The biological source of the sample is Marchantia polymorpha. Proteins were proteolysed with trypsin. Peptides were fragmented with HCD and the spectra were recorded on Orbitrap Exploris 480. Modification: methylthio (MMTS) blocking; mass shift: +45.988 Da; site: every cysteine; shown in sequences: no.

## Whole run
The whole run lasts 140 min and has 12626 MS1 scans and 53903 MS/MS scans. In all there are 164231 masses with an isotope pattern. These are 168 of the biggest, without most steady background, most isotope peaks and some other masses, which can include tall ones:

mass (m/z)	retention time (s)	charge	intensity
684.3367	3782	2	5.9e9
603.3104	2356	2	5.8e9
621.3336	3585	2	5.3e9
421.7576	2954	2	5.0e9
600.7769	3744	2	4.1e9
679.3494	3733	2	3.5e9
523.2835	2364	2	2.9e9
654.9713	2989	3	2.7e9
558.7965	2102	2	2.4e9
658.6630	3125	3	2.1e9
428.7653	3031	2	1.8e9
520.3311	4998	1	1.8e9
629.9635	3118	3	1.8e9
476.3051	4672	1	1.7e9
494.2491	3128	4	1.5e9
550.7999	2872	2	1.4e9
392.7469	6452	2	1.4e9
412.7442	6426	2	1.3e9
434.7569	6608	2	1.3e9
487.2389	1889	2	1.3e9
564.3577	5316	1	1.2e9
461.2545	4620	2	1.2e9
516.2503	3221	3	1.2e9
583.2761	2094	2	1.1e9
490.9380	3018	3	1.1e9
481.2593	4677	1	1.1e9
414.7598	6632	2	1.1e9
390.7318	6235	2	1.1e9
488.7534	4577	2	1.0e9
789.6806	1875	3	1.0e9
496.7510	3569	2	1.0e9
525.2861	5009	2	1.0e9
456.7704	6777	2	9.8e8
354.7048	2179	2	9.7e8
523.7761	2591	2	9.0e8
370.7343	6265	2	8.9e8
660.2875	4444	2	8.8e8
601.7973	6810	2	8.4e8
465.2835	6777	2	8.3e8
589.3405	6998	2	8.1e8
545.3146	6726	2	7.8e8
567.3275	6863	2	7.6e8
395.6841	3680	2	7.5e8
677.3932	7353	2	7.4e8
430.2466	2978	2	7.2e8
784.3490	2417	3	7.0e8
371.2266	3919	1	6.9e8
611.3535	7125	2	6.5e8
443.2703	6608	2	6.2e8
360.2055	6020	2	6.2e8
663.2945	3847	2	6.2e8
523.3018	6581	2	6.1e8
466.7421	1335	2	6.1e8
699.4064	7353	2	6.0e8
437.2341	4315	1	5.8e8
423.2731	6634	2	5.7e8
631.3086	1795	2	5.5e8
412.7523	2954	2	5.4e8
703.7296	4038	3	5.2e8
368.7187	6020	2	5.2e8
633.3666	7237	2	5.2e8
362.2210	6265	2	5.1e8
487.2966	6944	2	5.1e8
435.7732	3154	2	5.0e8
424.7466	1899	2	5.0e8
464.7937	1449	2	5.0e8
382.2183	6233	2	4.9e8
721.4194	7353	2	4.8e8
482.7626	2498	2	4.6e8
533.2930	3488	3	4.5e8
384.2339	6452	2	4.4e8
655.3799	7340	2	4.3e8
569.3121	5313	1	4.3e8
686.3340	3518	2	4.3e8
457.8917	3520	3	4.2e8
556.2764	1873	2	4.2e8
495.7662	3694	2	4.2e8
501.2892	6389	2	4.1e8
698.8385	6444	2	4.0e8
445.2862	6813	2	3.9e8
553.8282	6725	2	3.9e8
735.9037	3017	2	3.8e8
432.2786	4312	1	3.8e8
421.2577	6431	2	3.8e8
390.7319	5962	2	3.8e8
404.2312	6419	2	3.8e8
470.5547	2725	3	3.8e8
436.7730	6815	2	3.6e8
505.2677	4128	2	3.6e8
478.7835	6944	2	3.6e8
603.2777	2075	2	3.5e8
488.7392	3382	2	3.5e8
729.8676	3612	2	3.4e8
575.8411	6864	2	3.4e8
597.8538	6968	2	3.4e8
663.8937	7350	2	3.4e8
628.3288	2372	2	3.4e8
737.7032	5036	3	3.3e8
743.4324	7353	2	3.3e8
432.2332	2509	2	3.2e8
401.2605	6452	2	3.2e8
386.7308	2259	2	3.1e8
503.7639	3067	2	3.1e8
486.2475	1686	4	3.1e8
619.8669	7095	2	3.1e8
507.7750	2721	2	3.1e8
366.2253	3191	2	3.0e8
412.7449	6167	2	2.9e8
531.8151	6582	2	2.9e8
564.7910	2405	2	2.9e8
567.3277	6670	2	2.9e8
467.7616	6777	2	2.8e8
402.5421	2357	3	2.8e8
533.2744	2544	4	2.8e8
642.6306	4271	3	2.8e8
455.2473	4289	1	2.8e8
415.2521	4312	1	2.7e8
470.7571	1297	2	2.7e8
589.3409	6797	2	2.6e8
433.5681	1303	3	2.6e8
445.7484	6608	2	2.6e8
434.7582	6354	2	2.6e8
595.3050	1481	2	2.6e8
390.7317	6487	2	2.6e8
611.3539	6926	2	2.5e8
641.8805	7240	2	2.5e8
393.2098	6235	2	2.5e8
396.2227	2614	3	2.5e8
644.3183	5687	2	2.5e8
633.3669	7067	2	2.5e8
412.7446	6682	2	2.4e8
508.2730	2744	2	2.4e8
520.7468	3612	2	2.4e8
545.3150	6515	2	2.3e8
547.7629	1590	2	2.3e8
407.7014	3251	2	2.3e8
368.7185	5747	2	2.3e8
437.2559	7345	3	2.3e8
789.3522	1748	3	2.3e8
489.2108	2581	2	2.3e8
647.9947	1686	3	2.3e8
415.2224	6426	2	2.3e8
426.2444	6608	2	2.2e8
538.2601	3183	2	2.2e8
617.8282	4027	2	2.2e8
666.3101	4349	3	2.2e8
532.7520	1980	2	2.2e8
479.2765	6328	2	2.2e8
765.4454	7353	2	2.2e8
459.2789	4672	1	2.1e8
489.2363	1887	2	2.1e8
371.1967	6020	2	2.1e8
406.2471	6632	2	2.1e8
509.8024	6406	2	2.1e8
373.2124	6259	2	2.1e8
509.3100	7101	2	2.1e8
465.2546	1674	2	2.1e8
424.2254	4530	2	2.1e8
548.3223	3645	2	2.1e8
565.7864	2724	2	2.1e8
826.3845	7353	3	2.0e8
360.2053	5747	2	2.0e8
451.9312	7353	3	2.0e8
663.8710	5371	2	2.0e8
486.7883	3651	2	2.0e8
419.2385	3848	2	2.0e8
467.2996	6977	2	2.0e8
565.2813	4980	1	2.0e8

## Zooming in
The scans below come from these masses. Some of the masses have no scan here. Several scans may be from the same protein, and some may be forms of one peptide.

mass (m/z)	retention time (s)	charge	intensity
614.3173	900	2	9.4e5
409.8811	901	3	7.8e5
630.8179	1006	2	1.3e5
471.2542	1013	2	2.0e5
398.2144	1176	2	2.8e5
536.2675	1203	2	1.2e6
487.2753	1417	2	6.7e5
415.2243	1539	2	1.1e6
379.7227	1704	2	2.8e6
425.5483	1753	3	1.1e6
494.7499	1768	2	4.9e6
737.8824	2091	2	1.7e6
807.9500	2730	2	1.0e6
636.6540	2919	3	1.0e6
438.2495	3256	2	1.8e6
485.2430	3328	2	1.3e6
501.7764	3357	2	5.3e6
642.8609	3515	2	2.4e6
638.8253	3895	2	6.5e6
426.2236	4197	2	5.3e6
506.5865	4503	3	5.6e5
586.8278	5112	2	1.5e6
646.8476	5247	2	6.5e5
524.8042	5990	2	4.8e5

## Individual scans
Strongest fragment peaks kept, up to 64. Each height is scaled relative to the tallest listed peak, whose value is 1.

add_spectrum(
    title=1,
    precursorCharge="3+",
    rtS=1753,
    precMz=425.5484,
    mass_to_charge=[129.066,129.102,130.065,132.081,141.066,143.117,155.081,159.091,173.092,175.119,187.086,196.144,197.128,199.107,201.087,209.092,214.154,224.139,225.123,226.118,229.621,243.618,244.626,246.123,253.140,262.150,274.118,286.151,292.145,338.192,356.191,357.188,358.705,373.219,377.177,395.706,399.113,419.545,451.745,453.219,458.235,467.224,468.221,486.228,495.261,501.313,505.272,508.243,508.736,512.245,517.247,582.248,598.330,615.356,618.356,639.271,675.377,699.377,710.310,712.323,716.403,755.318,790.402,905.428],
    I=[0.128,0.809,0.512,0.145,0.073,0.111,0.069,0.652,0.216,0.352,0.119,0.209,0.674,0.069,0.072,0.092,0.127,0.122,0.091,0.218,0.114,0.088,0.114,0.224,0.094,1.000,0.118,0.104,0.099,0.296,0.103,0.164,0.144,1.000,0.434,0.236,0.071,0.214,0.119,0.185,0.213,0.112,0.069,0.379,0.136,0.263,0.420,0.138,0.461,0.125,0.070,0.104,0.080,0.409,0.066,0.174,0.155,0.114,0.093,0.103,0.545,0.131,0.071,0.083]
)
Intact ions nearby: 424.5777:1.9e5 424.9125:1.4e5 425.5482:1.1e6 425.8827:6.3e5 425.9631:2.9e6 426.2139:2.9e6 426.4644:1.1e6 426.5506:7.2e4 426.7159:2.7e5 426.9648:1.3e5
Fragment assignments: 262.150 is y2, 508.736 is y9-NH3 2+, 377.177 is y3, 505.272 is y4, 175.119 is y1, 338.192 is y6 2+, 395.706 is y7 2+, 419.545 is parent-H2O 3+, 453.219 is y8 2+, 639.271 is b6-H2O, 675.377 is y6, 508.243 is y9-H2O 2+, 214.154 is a2, 224.139 is b2-H2O, 244.626 is y4-NH3 2+, 467.224 is b4-H2O, 582.248 is b5-H2O, 253.140 is y4 2+, 225.123 is b2-NH3, 905.428 is y8, 790.402 is y7, 517.247 is y9 2+, 618.356 is y5
Top candidate: QLQDDGLKDSR (99%)
From: non-specific serine/threonine protein kinase (AXG93_927s1020, A0A176VKY0)
Apparently also in the isolation window: AEREPESWTNKPTR, charge 4, m/z 425.96; its peaks: 201.087 is b2, 357.188 is b3, 373.219 is y3, 486.228 is b4, 501.313 is y4, 615.356 is y5, 712.323 is b6, 716.403 is y6

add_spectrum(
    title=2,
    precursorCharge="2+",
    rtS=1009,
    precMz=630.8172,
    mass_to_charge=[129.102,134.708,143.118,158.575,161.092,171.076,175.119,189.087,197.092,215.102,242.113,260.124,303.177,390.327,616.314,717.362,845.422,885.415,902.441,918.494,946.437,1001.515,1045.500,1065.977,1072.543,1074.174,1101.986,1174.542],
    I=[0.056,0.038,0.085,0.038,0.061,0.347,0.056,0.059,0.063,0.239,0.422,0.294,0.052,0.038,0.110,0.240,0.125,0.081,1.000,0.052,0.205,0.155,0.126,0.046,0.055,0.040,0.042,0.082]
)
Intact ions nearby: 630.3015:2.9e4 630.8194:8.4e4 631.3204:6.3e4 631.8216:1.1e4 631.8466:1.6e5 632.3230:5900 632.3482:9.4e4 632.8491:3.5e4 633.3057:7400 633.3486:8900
Fragment assignments: 902.441 is y8, 242.113 is b3-H2O, 171.076 is b2-H2O, 260.124 is b3, 717.362 is y6, 1001.515 is y9, 845.422 is y7, 616.314 is y5, 885.415 is y8-NH3, 161.092 is a2, 189.087 is b2, 175.119 is y1, 1072.543 is y10, 303.177 is y2
Top candidate: TSAVGQTNAQQR (99%)
From: SWIRM domain-containing protein (AXG93_496s1150, A0A176VPI6)

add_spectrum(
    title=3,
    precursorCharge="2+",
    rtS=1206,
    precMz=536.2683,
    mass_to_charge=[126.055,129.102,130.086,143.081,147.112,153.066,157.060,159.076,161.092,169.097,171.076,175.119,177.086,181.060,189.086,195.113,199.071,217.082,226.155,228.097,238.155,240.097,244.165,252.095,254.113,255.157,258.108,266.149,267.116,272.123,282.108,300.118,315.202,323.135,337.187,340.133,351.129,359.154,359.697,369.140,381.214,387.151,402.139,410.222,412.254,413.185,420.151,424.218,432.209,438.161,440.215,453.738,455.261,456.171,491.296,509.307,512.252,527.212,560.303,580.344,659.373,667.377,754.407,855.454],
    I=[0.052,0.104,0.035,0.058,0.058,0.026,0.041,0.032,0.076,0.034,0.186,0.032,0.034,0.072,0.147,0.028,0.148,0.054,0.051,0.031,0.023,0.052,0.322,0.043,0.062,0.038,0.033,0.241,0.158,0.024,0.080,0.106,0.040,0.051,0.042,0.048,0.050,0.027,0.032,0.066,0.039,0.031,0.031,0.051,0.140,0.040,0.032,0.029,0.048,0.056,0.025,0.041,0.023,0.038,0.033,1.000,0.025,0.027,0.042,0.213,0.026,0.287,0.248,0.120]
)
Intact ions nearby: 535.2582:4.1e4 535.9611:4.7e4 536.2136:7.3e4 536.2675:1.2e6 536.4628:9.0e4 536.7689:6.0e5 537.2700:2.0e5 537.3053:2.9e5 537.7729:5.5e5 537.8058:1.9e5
Fragment assignments: 509.307 is y5, 244.165 is y2, 667.377 is y7, 754.407 is y8, 266.149 is internal-APP, 580.344 is y6, 199.071 is b2-H2O, 189.086 is a2, 412.254 is y4, 855.454 is y9, 300.118 is b3-H2O, 129.102 is y1-H2O, 147.112 is y1, 217.082 is b2, 226.155 is y2-H2O, 337.187 is internal-APPA, 315.202 is y3, 255.157 is y5 2+, 130.086 is y1-NH3, 169.097 is internal-AP, 159.076 is internal-SA, 387.151 is b4-H2O, 195.113 is internal-PP
Top candidate: ESTSSAPPAPK (99%)
From: Acetyltransferase component of pyruvate dehydrogenase complex (AXG93_3822s1260, A0A176WJT1)

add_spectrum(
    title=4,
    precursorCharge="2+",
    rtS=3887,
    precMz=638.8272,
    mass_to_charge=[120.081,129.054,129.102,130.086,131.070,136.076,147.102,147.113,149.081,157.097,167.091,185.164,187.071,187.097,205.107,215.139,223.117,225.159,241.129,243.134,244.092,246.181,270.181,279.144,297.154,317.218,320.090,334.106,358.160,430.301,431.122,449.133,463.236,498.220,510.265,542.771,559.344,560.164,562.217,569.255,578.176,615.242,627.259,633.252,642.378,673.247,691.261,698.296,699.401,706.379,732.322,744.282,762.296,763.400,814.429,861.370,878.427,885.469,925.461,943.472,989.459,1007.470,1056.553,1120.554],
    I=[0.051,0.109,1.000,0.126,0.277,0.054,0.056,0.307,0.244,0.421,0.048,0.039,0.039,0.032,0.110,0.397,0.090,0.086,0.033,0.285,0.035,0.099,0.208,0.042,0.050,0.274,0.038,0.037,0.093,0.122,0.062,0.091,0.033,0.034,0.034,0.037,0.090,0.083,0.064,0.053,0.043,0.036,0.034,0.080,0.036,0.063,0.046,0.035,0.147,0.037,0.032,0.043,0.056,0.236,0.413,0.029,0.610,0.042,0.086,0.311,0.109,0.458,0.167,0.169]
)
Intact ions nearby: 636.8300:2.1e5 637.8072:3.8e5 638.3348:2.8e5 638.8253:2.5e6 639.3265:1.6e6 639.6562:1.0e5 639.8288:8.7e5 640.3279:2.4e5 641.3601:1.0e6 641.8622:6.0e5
Fragment assignments: 129.102 is a2, 878.427 is y8, 1007.470 is y9, 157.097 is b2, 814.429 is y8-CH4SO, 215.139 is internal-LE-CO, 943.472 is y9-CH4SO, 147.113 is y1, 243.134 is internal-LE, 317.218 is y3, 763.400 is y7, 270.181 is b3, 1120.554 is y10, 1056.553 is y10-CH4SO, 699.401 is y7-CH4SO, 130.086 is y1-NH3, 430.301 is y4, 989.459 is y9-H2O, 246.181 is y2, 358.160 is internal-LED, 449.133 is internal-EDGM(+15.99), 559.344 is y5, 320.090 is internal-DGM(+15.99), 706.379 is y6, 334.106 is internal-GM(+15.99)E, 642.378 is y6-CH4SO
Top candidate: GVLEDGM(+15.99)EIAVK (99%)
From: non-specific serine/threonine protein kinase (AXG93_927s1020, A0A176VKY0)

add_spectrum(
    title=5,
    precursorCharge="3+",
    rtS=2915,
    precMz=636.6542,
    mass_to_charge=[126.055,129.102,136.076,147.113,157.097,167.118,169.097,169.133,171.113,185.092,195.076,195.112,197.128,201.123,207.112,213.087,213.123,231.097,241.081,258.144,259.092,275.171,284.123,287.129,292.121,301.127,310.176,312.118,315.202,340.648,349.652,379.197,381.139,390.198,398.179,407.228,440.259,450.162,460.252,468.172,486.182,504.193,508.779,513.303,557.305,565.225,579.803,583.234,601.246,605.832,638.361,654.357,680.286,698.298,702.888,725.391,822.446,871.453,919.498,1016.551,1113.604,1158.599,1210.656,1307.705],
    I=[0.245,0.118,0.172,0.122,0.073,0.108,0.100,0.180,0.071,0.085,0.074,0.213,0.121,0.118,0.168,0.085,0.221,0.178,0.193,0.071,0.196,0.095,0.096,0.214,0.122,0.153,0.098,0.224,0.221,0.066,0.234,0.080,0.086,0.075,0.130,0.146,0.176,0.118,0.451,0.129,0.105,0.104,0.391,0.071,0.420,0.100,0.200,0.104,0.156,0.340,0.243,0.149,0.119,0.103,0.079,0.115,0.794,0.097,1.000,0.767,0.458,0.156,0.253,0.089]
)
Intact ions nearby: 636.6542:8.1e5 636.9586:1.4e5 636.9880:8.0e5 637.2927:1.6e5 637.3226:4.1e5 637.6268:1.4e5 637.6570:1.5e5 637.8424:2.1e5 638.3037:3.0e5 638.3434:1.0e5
Fragment assignments: 919.498 is y9, 822.446 is y8, 1016.551 is y10, 1113.604 is y11, 460.252 is y9 2+, 557.305 is y11 2+, 508.779 is y10 2+, 605.832 is y12 2+, 1210.656 is y12, 638.361 is y6, 312.118 is b3-H2O, 195.112 is internal-PP, 259.092 is b2, 241.081 is b2-H2O, 231.097 is a2, 440.259 is y4, 601.246 is b6, 654.357 is y13 2+, 680.286 is b7-H2O, 725.391 is y7, 167.118 is internal-PP-CO, 486.182 is b5-H2O, 583.234 is b6-H2O, 504.193 is b5, 698.298 is b7, 169.097 is internal-PA, 1307.705 is y13, 185.092 is internal-SP, 379.197 is internal-SPPP, 702.888 is y14 2+, 157.097 is internal-SP-CO
Top candidate: EEASSPPPPPPPSPTPAPR (99%)
From: Acetyltransferase component of pyruvate dehydrogenase complex (AXG93_3822s1260, A0A176WJT1)

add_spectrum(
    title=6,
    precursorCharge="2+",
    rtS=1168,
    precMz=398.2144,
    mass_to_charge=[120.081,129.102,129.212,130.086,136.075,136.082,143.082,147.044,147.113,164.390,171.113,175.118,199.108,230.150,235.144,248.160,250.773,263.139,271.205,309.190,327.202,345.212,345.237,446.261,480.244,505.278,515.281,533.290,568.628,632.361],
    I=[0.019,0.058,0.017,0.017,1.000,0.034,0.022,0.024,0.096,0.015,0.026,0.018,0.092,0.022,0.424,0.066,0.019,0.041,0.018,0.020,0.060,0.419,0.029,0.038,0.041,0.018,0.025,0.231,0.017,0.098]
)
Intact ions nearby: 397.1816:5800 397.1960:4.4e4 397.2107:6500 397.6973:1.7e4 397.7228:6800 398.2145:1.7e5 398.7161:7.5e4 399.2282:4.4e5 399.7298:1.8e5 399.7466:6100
Fragment assignments: 136.075 is immonium Y, 235.144 is a2, 345.212 is y3, 533.290 is y5, 632.361 is y6, 147.113 is y1, 199.108 is internal-TP, 248.160 is y2, 327.202 is y3-H2O, 129.102 is y1-H2O, 263.139 is b2, 446.261 is y4, 171.113 is internal-TP-CO, 515.281 is y5-H2O, 230.150 is y2-H2O, 130.086 is y1-NH3
Top candidate: YVSTPTK (99%)
From: non-specific serine/threonine protein kinase (AXG93_927s1020, A0A176VKY0)

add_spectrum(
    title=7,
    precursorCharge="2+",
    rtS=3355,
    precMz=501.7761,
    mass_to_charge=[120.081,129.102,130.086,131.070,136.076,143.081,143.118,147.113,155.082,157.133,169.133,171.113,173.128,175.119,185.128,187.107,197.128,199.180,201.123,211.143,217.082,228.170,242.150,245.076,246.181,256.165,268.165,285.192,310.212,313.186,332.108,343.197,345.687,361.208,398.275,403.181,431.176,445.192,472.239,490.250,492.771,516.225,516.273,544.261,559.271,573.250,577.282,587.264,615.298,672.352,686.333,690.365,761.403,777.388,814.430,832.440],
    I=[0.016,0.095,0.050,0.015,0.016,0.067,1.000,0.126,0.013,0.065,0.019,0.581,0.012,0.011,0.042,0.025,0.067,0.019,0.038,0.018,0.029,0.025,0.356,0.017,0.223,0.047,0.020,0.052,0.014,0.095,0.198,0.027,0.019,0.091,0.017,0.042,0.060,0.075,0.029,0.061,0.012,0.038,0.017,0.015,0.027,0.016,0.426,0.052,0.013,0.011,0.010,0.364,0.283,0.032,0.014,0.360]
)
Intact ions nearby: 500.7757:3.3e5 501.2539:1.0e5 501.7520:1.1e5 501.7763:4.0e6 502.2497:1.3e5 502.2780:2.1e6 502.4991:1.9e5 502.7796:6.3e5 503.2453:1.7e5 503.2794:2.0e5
Fragment assignments: 143.118 is a2, 171.113 is b2, 577.282 is y5, 690.365 is y6, 832.440 is y8, 242.150 is b3, 761.403 is y7, 246.181 is y2, 332.108 is internal-SED, 147.113 is y1, 313.186 is b4, 129.102 is y1-H2O, 361.208 is y3, 445.192 is internal-ISED, 143.081 is internal-AA, 157.133 is internal-LA-CO, 490.250 is y4, 431.176 is internal-SEDV, 285.192 is a4, 130.086 is y1-NH3, 256.165 is internal-LAA, 185.128 is internal-LA, 201.123 is internal-IS, 217.082 is internal-SE, 472.239 is y4-H2O, 343.197 is y3-H2O, 559.271 is y5-H2O, 228.170 is y2-H2O, 345.687 is y6 2+, 245.076 is internal-ED, 814.430 is y8-H2O, 492.771 is parent-H2O 2+, 173.128 is internal-IS-CO, 672.352 is y6-H2O
Top candidate: GLAAISEDVK (99%)
From: Acetyltransferase component of pyruvate dehydrogenase complex (AXG93_3822s1260, A0A176WJT1)

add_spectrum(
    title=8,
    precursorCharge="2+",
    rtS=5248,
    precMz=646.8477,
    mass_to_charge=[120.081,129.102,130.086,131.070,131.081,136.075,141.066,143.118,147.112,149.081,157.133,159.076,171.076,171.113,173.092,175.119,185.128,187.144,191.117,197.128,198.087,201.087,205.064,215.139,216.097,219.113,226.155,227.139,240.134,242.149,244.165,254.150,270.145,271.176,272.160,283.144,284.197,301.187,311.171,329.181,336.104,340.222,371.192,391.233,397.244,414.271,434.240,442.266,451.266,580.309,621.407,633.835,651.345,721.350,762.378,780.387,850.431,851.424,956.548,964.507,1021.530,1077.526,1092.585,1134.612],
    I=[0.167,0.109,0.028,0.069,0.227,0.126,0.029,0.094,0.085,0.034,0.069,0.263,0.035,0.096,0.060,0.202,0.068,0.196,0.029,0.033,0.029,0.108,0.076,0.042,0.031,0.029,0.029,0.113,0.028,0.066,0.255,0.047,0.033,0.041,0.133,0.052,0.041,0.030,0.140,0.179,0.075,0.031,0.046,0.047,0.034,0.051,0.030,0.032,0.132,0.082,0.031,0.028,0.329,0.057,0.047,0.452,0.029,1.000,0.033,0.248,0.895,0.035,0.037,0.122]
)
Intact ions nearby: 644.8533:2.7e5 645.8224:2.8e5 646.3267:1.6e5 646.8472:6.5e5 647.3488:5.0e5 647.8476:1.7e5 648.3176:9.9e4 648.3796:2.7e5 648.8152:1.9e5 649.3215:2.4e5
Fragment assignments: 851.424 is y7, 1021.530 is y9, 780.387 is y6, 651.345 is y5, 159.076 is b2, 244.165 is a3, 964.507 is y8, 131.081 is a2, 175.119 is y1, 329.181 is b4, 311.171 is b4-H2O, 272.160 is b3, 451.266 is y3, 136.075 is immonium Y, 1134.612 is y10, 201.087 is internal-AE, 171.113 is internal-LG, 143.118 is internal-LG-CO, 580.309 is y4, 157.133 is internal-AL-CO, 185.128 is internal-AL, 242.149 is internal-ALG, 173.092 is internal-AE-CO, 414.271 is a5, 254.150 is b3-H2O, 762.378 is y6-H2O, 371.192 is internal-GLAE, 284.197 is internal-LGL, 271.176 is y2-NH3, 442.266 is b5, 434.240 is y3-NH3, 301.187 is a4, 141.066 is b2-H2O
Top candidate: SALGLAEAEYLR (99%)
From: non-specific serine/threonine protein kinase (AXG93_927s1020, A0A176VKY0)

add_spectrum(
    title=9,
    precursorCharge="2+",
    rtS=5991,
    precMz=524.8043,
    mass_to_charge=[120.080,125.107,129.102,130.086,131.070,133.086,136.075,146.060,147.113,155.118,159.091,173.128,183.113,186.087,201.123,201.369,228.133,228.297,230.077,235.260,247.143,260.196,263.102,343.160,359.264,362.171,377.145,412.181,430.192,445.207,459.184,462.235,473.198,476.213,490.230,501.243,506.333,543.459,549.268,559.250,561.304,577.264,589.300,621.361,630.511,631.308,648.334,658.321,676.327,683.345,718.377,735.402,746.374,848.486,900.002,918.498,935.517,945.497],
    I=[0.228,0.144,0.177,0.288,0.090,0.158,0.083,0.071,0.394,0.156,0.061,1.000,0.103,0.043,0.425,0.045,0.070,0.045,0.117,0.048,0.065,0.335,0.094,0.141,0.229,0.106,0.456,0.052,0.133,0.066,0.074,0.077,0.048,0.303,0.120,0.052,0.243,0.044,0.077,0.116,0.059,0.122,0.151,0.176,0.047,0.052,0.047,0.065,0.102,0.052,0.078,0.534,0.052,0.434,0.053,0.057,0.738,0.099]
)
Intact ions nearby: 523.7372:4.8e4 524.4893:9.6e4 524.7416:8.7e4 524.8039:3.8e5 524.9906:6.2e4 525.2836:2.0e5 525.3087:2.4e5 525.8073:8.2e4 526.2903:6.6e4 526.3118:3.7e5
Fragment assignments: 173.128 is a2, 935.517 is y8, 735.402 is y6, 377.145 is internal-NDF, 848.486 is y7, 201.123 is b2, 147.113 is y1, 260.196 is y2, 476.213 is internal-NDFV, 130.086 is y1-NH3, 506.333 is y4, 359.264 is y3, 120.080 is immonium F, 129.102 is y1-H2O, 621.361 is y5, 343.160 is internal-LND, 430.192 is internal-SLND, 490.230 is internal-LNDF, 230.077 is internal-ND, 362.171 is internal-DFV, 183.113 is b2-H2O, 263.102 is internal-DF, 718.377 is y6-NH3, 228.133 is internal-LN, 247.143 is internal-FV, 918.498 is y8-NH3
Top candidate: LSLNDFVIK (99%)
From: Acetyltransferase component of pyruvate dehydrogenase complex (AXG93_3822s1260, A0A176WJT1)

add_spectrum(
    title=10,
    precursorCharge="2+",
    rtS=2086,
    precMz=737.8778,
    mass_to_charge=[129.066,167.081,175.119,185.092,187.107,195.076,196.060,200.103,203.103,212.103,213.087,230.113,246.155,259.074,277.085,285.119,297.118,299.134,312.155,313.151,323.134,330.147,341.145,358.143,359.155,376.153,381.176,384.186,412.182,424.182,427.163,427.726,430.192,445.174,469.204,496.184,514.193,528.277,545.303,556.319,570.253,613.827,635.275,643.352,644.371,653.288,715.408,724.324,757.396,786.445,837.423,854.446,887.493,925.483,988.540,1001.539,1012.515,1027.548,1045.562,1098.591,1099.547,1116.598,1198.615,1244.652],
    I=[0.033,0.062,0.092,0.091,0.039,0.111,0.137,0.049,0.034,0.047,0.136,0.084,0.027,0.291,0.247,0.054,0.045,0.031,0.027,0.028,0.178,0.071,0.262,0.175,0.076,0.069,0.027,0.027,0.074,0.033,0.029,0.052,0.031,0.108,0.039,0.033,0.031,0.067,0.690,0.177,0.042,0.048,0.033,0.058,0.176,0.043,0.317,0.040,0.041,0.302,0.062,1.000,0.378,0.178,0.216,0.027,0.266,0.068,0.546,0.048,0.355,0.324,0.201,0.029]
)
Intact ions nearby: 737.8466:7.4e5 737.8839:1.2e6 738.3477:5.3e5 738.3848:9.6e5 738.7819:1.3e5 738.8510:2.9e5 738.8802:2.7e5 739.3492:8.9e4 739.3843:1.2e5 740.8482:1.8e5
Fragment assignments: 545.303 is y5, 1045.562 is y11, 887.493 is y9, 1116.598 is y12, 715.408 is y7, 786.445 is y8, 341.145 is b3-H2O, 988.540 is y10, 644.371 is y6, 213.087 is b2-H2O, 175.119 is y1, 230.113 is internal-TQ, 359.155 is b3, 412.182 is b4-H2O, 1027.548 is y11-H2O, 528.277 is y5-NH3, 200.103 is internal-QA, 613.827 is y13-H2O 2+, 1098.591 is y12-H2O, 212.103 is internal-TQ-H2O, 570.253 is b6-H2O, 469.204 is b5-H2O, 203.103 is a2, 129.066 is internal-AG, 430.192 is b4, 1244.652 is y13
Top candidate: ETQAGTTAAVPATTR (99%)
From: Acetyltransferase component of pyruvate dehydrogenase complex (AXG93_3822s1260, A0A176WJT1)

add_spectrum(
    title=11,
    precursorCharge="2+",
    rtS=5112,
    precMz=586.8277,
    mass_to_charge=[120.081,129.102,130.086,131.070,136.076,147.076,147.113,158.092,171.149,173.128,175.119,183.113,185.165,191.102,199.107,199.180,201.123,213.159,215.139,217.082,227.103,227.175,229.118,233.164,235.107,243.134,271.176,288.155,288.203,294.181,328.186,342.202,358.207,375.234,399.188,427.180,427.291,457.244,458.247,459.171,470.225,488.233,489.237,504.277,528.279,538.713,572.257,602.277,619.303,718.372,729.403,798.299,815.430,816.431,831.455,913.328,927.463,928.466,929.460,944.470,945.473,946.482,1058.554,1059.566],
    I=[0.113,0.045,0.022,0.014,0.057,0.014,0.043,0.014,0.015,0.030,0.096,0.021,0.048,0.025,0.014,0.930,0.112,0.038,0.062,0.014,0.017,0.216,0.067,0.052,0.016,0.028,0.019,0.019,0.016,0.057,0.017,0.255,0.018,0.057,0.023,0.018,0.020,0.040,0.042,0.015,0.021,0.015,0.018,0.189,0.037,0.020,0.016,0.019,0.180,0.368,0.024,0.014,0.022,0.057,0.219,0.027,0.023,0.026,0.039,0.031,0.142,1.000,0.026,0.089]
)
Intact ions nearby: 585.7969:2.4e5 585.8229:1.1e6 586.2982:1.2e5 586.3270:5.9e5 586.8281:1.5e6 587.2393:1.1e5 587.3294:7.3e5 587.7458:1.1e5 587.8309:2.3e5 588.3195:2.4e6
Fragment assignments: 946.482 is y8, 199.180 is a2, 718.372 is y6, 342.202 is b3, 831.455 is y7, 227.175 is b2, 504.277 is y4, 619.303 is y5, 201.123 is internal-SI, 175.119 is y1, 1059.566 is y9, 229.118 is internal-ID, 375.234 is y3, 185.165 is internal-IV-CO, 929.460 is y8-NH3, 213.159 is internal-IV, 173.128 is internal-SI-CO, 928.466 is y8-H2O, 183.113 is internal-SI-H2O, 602.277 is y5-NH3, 271.176 is y2-NH3, 358.207 is y3-NH3, 328.186 is internal-DIV, 288.203 is y2, 217.082 is internal-ES, 158.092 is y1-NH3
Top candidate: LIDIVDESIR (99%)
From: non-specific serine/threonine protein kinase (AXG93_927s1020, A0A176VKY0)
Apparently also in the isolation window: LIESSIAYFK, charge 2, m/z 585.82; its peaks: 147.113 is y1, 294.181 is y2, 457.244 is y3, 528.279 is y4, 815.430 is y7, 944.470 is y8

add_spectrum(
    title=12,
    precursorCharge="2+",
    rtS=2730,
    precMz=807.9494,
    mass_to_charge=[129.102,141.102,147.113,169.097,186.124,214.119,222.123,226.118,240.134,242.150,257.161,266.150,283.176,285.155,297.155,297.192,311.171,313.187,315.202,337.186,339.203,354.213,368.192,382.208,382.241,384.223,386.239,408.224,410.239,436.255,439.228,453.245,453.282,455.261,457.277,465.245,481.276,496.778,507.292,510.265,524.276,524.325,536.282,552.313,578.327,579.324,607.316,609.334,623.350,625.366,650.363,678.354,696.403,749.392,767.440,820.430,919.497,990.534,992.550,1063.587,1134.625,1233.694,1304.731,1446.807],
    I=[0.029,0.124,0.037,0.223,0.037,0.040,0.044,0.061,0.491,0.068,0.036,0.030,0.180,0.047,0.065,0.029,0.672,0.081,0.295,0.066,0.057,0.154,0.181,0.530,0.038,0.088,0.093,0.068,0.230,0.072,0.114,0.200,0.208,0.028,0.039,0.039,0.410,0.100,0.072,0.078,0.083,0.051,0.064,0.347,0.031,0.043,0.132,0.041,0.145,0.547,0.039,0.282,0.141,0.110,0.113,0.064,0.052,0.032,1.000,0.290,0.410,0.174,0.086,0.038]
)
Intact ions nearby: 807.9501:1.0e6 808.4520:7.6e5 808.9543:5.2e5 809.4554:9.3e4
Fragment assignments: 240.134 is b2, 1134.625 is y10, 481.276 is b5, 552.313 is b6, 1063.587 is y9, 410.239 is b4, 453.282 is a5, 313.187 is internal-GIAA, 242.150 is internal-GIA, 297.155 is b3, 222.123 is b2-H2O, 382.241 is a4, 186.124 is y2-H2O, 147.113 is y1, 129.102 is y1-H2O
Top candidate: (-17.03)-QKGIAARQFTVDLGK (30%)
From: Uncharacterized protein (Mp_5g07690, A0AAF6BG00), if the peptide is right

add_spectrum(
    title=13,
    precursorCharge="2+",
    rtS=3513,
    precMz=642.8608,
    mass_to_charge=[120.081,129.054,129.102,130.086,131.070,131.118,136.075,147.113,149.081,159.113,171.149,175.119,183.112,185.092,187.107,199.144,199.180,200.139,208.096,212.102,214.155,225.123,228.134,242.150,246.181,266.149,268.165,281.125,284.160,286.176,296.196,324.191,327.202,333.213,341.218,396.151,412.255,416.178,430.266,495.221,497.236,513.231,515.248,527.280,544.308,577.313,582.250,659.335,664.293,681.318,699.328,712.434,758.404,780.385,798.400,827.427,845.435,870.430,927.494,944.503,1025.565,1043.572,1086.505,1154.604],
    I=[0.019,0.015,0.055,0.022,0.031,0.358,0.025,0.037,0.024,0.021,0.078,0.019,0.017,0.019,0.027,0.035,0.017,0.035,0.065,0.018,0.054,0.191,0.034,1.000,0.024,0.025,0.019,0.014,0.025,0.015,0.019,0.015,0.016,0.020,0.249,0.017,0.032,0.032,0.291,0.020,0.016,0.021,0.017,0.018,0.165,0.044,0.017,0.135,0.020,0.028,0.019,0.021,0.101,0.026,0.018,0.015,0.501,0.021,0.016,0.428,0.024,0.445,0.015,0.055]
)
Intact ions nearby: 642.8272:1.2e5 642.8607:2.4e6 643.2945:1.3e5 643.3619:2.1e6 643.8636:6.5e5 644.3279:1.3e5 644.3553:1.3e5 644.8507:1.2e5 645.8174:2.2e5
Fragment assignments: 242.150 is b2, 845.435 is y8, 1043.572 is y10, 944.503 is y9, 430.266 is y4, 341.218 is b3, 225.123 is b2-NH3, 544.308 is y5, 659.335 is y6, 758.404 is y7, 171.149 is internal-VV-CO, 1154.604 is y11-NH3, 129.102 is y1-H2O, 214.155 is a2, 577.313 is y11-H2O 2+, 147.113 is y1, 199.144 is internal-VV, 200.139 is internal-QV-CO, 228.134 is internal-QV, 412.255 is y4-H2O, 416.178 is internal-SVDN, 187.107 is internal-VS, 266.149 is internal-PSV-H2O, 284.160 is internal-PSV, 1025.565 is y10-H2O, 246.181 is y2, 130.086 is y1-NH3, 159.113 is internal-VS-CO, 333.213 is y3, 268.165 is internal-VVS-H2O, 185.092 is internal-PS, 527.280 is y5-NH3, 212.102 is internal-NP, 327.202 is internal-QVV, 286.176 is internal-VVS, 827.427 is y8-H2O, 324.191 is b3-NH3
Top candidate: LQVVSVDNPSVK (99%)
From: Cysteine proteinase inhibitor (AXG93_3292s1030, A0A176VSA1)

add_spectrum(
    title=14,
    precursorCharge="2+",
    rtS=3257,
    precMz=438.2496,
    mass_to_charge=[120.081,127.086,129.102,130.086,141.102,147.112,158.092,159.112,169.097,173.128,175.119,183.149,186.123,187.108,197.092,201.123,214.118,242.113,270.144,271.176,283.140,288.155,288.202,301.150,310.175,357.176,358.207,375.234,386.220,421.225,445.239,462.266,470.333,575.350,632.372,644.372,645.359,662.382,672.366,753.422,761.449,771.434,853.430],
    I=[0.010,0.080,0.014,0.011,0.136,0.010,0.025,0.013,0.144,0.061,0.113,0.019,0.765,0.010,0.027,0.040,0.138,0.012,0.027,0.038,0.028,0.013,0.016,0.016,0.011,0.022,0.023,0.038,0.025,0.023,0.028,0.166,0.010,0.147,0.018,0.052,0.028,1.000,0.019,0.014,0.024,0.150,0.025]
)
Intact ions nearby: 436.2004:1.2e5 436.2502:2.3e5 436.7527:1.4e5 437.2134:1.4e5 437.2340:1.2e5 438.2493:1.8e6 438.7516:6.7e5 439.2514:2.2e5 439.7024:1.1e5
Fragment assignments: 662.382 is y6, 186.123 is a2, 462.266 is y4, 575.350 is y5, 169.097 is internal-VS-H2O, 214.118 is b2, 175.119 is y1, 173.128 is internal-SL-CO, 644.372 is y6-H2O, 201.123 is internal-SL, 375.234 is y3, 271.176 is y2-NH3, 445.239 is y4-NH3, 645.359 is y6-NH3, 283.140 is b3-H2O, 270.144 is internal-SLS-H2O, 197.092 is b2-NH3, 158.092 is y1-NH3, 761.449 is y7, 358.207 is y3-NH3, 301.150 is b3, 288.202 is y2, 288.155 is internal-SLS, 159.112 is internal-VS-CO, 187.108 is internal-VS
Top candidate: NVSLSSLR (99%)
From: Acetyltransferase component of pyruvate dehydrogenase complex (AXG93_3822s1260, A0A176WJT1)

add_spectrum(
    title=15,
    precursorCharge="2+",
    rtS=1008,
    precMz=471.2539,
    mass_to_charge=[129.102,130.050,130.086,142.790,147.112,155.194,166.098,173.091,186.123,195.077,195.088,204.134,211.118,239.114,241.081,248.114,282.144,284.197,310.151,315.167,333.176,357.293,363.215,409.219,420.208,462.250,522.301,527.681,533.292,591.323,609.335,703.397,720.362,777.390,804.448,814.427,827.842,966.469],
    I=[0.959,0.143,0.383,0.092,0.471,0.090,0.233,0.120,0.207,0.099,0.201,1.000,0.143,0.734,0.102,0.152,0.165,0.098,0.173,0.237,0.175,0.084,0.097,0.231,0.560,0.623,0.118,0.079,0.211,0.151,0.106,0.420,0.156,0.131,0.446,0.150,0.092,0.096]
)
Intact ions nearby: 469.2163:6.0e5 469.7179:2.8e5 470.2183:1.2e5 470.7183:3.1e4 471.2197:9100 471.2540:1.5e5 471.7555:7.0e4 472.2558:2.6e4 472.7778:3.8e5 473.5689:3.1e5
Fragment assignments: 204.134 is y2, 129.102 is y1-H2O, 239.114 is b2, 462.250 is parent-H2O 2+, 420.208 is y4, 147.112 is y1, 804.448 is y8, 703.397 is y7, 130.086 is y1-NH3, 315.167 is y3-H2O, 409.219 is b4, 533.292 is y5, 186.123 is y2-H2O, 333.176 is y3, 310.151 is b3, 720.362 is b7-H2O, 591.323 is b6-H2O, 211.118 is a2, 777.390 is b8-H2O, 173.091 is internal-TA, 522.301 is b5, 609.335 is b6, 284.197 is internal-AVL
Top candidate: HTAVLSEGK (99%)
From: glutamate--tRNA ligase (AXG93_3217s1490, A0A176VXX8)

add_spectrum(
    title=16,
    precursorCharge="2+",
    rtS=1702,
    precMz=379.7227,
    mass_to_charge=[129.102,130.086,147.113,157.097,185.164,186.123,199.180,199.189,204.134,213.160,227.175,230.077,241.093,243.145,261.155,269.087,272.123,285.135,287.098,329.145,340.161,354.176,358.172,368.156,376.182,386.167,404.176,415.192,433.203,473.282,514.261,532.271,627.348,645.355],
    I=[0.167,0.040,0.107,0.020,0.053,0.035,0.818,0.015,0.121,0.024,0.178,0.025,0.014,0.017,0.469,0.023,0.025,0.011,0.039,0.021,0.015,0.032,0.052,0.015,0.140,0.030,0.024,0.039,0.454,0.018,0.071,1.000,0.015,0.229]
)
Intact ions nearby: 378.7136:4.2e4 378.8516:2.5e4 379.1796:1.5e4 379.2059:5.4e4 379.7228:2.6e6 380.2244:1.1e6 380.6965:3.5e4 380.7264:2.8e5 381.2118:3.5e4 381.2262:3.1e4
Fragment assignments: 532.271 is y6, 199.180 is a2, 261.155 is y3, 433.203 is y5, 645.355 is y7, 227.175 is b2, 129.102 is y1-H2O, 376.182 is y4, 204.134 is y2, 147.113 is y1, 514.261 is y6-H2O, 185.164 is internal-IV-CO, 358.172 is y4-H2O, 130.086 is y1-NH3, 415.192 is y5-H2O, 287.098 is internal-GDGG, 186.123 is y2-H2O, 272.123 is internal-VGD, 230.077 is internal-GDG, 213.160 is internal-IV, 329.145 is internal-VGDG, 157.097 is internal-VG, 243.145 is y3-H2O, 627.348 is y7-H2O
Top candidate: IIVGDGGK (99%)
From: Acetyltransferase component of pyruvate dehydrogenase complex (AXG93_3822s1260, A0A176WJT1)

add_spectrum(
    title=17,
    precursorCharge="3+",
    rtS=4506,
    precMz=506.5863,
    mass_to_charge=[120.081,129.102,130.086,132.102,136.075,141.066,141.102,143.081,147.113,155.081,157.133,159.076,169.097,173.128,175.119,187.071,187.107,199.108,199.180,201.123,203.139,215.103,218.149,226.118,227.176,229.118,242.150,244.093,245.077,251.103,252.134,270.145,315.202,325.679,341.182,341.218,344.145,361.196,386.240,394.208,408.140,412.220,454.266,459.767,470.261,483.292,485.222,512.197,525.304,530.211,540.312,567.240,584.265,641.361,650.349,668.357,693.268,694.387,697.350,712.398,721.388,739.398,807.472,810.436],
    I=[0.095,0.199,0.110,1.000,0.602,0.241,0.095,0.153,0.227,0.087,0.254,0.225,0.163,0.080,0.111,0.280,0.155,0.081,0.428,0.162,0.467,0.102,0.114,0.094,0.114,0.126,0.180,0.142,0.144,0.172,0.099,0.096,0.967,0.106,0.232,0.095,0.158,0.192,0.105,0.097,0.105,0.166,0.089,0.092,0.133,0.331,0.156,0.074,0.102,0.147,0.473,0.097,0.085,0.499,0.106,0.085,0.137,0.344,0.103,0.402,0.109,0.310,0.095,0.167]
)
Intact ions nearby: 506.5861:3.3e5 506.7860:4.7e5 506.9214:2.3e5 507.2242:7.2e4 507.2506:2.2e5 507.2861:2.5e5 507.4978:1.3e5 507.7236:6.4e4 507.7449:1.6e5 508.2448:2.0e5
Fragment assignments: 315.202 is y3, 136.075 is immonium Y, 641.361 is y7, 540.312 is y6, 712.398 is y8, 694.387 is y8-H2O, 483.292 is y5, 187.071 is b2, 147.113 is y1, 159.076 is a2, 129.102 is y1-H2O, 242.150 is y5 2+, 169.097 is internal-PA, 201.123 is y2-NH3, 344.145 is internal-DVE, 187.107 is internal-DV-CO, 530.211 is b5, 245.077 is internal-ED, 693.268 is b6, 229.118 is internal-VE, 218.149 is y2, 130.086 is y1-NH3, 386.240 is y4, 408.140 is internal-EDY, 215.103 is internal-DV, 807.472 is y9-H2O, 141.102 is internal-PA-CO, 226.118 is internal-GPA, 155.081 is internal-GP, 512.197 is b5-H2O
Top candidate: ADVEDYLATGPAPAK (99%)
From: Acetyltransferase component of pyruvate dehydrogenase complex (AXG93_3822s1260, A0A176WJT1)

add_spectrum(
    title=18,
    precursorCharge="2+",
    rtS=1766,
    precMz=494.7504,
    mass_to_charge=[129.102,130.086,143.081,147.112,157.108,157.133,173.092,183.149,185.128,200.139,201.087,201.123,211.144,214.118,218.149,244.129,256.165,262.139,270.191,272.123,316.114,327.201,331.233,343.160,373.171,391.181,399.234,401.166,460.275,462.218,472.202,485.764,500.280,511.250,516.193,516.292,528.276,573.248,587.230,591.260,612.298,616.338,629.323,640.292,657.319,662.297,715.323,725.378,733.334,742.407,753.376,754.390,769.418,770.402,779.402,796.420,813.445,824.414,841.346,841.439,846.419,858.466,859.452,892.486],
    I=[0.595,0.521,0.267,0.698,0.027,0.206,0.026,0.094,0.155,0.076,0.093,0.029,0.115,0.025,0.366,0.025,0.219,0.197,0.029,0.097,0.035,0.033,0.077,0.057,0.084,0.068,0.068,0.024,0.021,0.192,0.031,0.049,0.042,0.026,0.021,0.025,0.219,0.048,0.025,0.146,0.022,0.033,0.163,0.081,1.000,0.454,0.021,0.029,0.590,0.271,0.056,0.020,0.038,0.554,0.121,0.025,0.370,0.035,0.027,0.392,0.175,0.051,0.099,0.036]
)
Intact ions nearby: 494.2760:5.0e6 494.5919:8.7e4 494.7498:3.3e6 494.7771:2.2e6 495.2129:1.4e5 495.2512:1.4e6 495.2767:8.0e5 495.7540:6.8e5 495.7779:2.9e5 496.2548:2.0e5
Fragment assignments: 147.112 is y1, 129.102 is y1-H2O, 733.334 is y7, 130.086 is y1-NH3, 662.297 is y6, 143.081 is b2, 256.165 is b3, 262.139 is y2, 462.218 is y4, 846.419 is y8, 591.260 is y5, 272.123 is internal-AAE, 373.171 is y3-H2O, 391.181 is y3, 343.160 is internal-AAEA, 573.248 is y5-H2O, 316.114 is internal-AED, 327.201 is b4, 244.129 is y2-H2O, 401.166 is internal-AEAE, 715.323 is y7-H2O
Top candidate: AALAAEAEDK (99%)
From: non-specific serine/threonine protein kinase (AXG93_927s1020, A0A176VKY0)
Apparently also in the isolation window: RLEEELAK, charge 2, m/z 494.28; its peaks: 218.149 is y2, 270.191 is b2, 331.233 is y3, 399.234 is b3, 460.275 is y4, 528.276 is b4, 657.319 is b5, 770.402 is b6, 841.439 is b7

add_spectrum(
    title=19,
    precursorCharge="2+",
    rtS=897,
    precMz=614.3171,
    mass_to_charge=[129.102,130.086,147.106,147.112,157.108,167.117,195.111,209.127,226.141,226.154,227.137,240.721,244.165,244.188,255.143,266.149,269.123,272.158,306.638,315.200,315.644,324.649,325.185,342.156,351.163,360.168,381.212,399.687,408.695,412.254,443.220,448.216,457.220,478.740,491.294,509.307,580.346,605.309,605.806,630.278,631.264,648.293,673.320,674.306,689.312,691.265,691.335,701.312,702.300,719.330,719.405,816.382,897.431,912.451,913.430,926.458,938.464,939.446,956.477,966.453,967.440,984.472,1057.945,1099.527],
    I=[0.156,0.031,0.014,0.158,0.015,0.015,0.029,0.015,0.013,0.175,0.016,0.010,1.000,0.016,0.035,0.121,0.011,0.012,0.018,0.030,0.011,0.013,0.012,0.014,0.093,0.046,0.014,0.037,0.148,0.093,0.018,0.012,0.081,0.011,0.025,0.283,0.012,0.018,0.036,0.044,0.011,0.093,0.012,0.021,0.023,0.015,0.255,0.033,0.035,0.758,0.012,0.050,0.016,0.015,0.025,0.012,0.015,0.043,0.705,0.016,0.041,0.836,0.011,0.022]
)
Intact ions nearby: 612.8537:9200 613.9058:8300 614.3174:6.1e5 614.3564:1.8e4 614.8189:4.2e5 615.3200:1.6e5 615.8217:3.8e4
Relative to scan 3, the neutral mass is about 156.10 Da heavier. The peaks in common include that scan's y1, y2, y3, y4, y5 and y6.
Fragment assignments: 244.165 is y2, 984.472 is b10, 719.330 is b7, 956.477 is a10, 509.307 is y5, 691.335 is a7, 226.154 is y2-H2O, 147.112 is y1, 129.102 is y1-H2O, 408.695 is b8 2+, 266.149 is internal-APP, 412.254 is y4, 351.163 is b7-H2O 2+, 648.293 is b6, 457.220 is b9 2+, 816.382 is b8, 360.168 is b7 2+, 630.278 is b6-H2O, 967.440 is b10-NH3, 399.687 is b8-H2O 2+, 605.806 is parent-NH3 2+, 702.300 is b7-NH3, 130.086 is y1-NH3, 315.200 is y3, 195.111 is internal-PP, 913.430 is b9, 605.309 is parent-H2O 2+, 227.137 is y2-NH3, 966.453 is b10-H2O, 167.117 is internal-PP-CO, 324.649 is b6 2+, 325.185 is y7-H2O 2+, 580.346 is y6, 448.216 is b9-H2O 2+, 315.644 is b6-H2O 2+, 631.264 is b6-NH3, 269.123 is b2-NH3
Top candidate: RESTSSAPPAPK (99%)
From: Acetyltransferase component of pyruvate dehydrogenase complex (AXG93_3822s1260, A0A176WJT1)

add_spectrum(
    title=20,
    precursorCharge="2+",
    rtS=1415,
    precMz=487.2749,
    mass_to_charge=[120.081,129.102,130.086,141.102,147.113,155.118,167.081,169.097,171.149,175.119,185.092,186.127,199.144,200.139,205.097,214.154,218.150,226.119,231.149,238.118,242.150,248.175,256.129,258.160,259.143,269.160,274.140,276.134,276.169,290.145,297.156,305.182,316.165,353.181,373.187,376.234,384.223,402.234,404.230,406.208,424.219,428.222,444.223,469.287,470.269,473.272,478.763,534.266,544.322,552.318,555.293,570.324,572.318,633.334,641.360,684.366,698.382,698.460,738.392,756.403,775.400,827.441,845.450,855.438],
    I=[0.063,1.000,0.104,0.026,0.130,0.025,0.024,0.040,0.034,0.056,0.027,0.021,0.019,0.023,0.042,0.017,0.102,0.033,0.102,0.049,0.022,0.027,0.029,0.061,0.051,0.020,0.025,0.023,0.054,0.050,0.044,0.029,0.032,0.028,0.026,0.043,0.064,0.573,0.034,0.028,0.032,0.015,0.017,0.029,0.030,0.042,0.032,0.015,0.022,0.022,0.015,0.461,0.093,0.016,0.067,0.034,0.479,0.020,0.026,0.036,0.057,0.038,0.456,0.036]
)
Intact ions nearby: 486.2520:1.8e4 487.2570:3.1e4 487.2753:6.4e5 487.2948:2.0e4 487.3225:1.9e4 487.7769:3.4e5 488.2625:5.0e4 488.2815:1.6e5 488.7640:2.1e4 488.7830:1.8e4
Fragment assignments: 129.102 is y1-H2O, 402.234 is y4, 698.382 is y8, 570.324 is y6, 845.450 is y9, 147.113 is y1, 130.086 is y1-NH3, 218.150 is y2, 572.318 is b6, 641.360 is y7, 384.223 is y4-H2O, 120.081 is immonium F, 258.160 is b2-H2O, 276.169 is b2, 259.143 is b2-NH3, 238.118 is internal-APS-H2O, 297.156 is internal-GAPA, 376.234 is a4, 205.097 is internal-FG, 473.272 is y5, 169.097 is internal-AP, 827.441 is b9, 756.403 is b8, 404.230 is b4, 226.119 is internal-GAP, 424.219 is internal-PAPSA, 316.165 is b3-NH3, 478.763 is parent-NH3 2+, 256.129 is internal-APS, 305.182 is y3, 353.181 is internal-PAPS, 248.175 is a2, 185.092 is internal-PS, 738.392 is b8-H2O, 373.187 is internal-FGAP, 141.102 is internal-AP-CO, 167.081 is internal-PS-H2O, 276.134 is internal-FGA, 200.139 is y2-H2O, 552.318 is y6-H2O, 544.322 is a6, 555.293 is b6-NH3
Top candidate: KFGAPAPSAK (99%)
From: glutamate--tRNA ligase (AXG93_3217s1490, A0A176VXX8)

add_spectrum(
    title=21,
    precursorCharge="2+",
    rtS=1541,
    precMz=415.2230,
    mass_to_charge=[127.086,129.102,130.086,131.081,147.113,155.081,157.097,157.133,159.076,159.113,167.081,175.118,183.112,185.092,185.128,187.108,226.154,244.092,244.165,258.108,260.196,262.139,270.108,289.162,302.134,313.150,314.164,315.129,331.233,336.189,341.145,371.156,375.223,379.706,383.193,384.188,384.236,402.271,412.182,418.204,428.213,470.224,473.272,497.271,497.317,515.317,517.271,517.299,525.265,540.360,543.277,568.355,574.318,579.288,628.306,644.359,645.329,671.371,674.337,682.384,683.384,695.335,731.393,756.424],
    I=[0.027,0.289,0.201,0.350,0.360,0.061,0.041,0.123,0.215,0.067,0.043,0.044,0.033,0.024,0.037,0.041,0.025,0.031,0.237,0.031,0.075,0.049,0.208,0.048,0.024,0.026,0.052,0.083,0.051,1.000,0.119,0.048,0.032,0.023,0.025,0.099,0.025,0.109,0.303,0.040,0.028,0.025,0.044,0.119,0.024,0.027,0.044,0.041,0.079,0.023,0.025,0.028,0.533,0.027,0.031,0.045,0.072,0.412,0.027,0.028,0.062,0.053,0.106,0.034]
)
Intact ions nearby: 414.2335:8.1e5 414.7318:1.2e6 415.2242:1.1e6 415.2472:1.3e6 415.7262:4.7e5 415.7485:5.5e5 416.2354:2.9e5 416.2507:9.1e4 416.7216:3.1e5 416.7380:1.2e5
Fragment assignments: 336.189 is y7 2+, 574.318 is y6, 671.371 is y7, 147.113 is y1, 131.081 is a2, 412.182 is internal-PGDAA, 129.102 is y1-H2O, 159.076 is b2, 270.108 is internal-PGD, 130.086 is y1-NH3, 157.133 is internal-AL-CO, 341.145 is internal-PGDA, 402.271 is y4, 315.129 is internal-GDAA, 525.265 is internal-PGDAAL, 260.196 is y2, 155.081 is internal-PG, 331.233 is y3, 167.081 is internal-SP-H2O, 517.299 is y5, 157.097 is internal-SP-CO, 185.128 is internal-AL, 258.108 is internal-DAA, 244.092 is internal-GDA, 127.086 is internal-PG-CO, 313.150 is b4, 185.092 is internal-SP, 379.706 is y8 2+
Top candidate: ASPGDAALK (99%)
From: glutamate--tRNA ligase (AXG93_3217s1490, A0A176VXX8)
Apparently also in the isolation window: RVQLADK, charge 2, m/z 415.25; its peaks: 262.139 is y2, 384.236 is b3, 497.317 is b4, 568.355 is b5, 683.384 is b6

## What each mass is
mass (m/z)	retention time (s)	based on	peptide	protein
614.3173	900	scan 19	RESTSSAPPAPK	Acetyltransferase component of pyruvate dehydrogenase complex (A0A176WJT1)
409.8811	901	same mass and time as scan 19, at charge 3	RESTSSAPPAPK	Acetyltransferase component of pyruvate dehydrogenase complex (A0A176WJT1)
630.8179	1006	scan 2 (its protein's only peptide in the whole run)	TSAVGQTNAQQR	SWIRM domain-containing protein (A0A176VPI6) (rests on one peptide)
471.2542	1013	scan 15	HTAVLSEGK	glutamate--tRNA ligase (A0A176VXX8)
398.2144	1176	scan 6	YVSTPTK	non-specific serine/threonine protein kinase (A0A176VKY0)
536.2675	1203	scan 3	ESTSSAPPAPK	Acetyltransferase component of pyruvate dehydrogenase complex (A0A176WJT1)
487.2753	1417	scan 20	KFGAPAPSAK	glutamate--tRNA ligase (A0A176VXX8)
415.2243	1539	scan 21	ASPGDAALK	glutamate--tRNA ligase (A0A176VXX8)
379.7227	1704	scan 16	IIVGDGGK	Acetyltransferase component of pyruvate dehydrogenase complex (A0A176WJT1)
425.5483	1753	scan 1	QLQDDGLKDSR	non-specific serine/threonine protein kinase (A0A176VKY0)
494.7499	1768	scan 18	AALAAEAEDK	non-specific serine/threonine protein kinase (A0A176VKY0)
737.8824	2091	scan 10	ETQAGTTAAVPATTR	Acetyltransferase component of pyruvate dehydrogenase complex (A0A176WJT1)
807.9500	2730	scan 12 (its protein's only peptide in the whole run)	(-17.03)-QKGIAARQFTVDLGK (only a guess)	Uncharacterized protein (A0AAF6BG00), if the peptide is right (rests on one peptide)
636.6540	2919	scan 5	EEASSPPPPPPPSPTPAPR	Acetyltransferase component of pyruvate dehydrogenase complex (A0A176WJT1)
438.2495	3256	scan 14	NVSLSSLR	Acetyltransferase component of pyruvate dehydrogenase complex (A0A176WJT1)
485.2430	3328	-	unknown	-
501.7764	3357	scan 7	GLAAISEDVK	Acetyltransferase component of pyruvate dehydrogenase complex (A0A176WJT1)
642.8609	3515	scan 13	LQVVSVDNPSVK	Cysteine proteinase inhibitor (A0A176VSA1)
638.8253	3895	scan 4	GVLEDGM(+15.99)EIAVK	non-specific serine/threonine protein kinase (A0A176VKY0)
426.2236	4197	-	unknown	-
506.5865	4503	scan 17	ADVEDYLATGPAPAK	Acetyltransferase component of pyruvate dehydrogenase complex (A0A176WJT1)
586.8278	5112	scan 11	LIDIVDESIR	non-specific serine/threonine protein kinase (A0A176VKY0)
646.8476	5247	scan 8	SALGLAEAEYLR	non-specific serine/threonine protein kinase (A0A176VKY0)
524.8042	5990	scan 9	LSLNDFVIK	Acetyltransferase component of pyruvate dehydrogenase complex (A0A176WJT1)

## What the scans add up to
- Scans 1, 4, 6, 8, 11 and 18: 6 peptides of non-specific serine/threonine protein kinase (AXG93_927s1020, A0A176VKY0). These scans cover residues 207-218, 241-251, 265-271, 460-471, 646-655 and 675-684 of its 780 residues.
- Scans 3, 5, 7, 9, 10, 14, 16, 17 and 19: 9 peptides of Acetyltransferase component of pyruvate dehydrogenase complex (AXG93_3822s1260, A0A176WJT1). These scans cover residues 352-359, 398-428, 448-455, 466-480, 482-496, 563-571 and 622-631 of its 737 residues.
- Scans 15, 20 and 21: 3 peptides of glutamate--tRNA ligase (AXG93_3217s1490, A0A176VXX8). These scans cover residues 170-179, 523-531 and 719-727 of its 727 residues.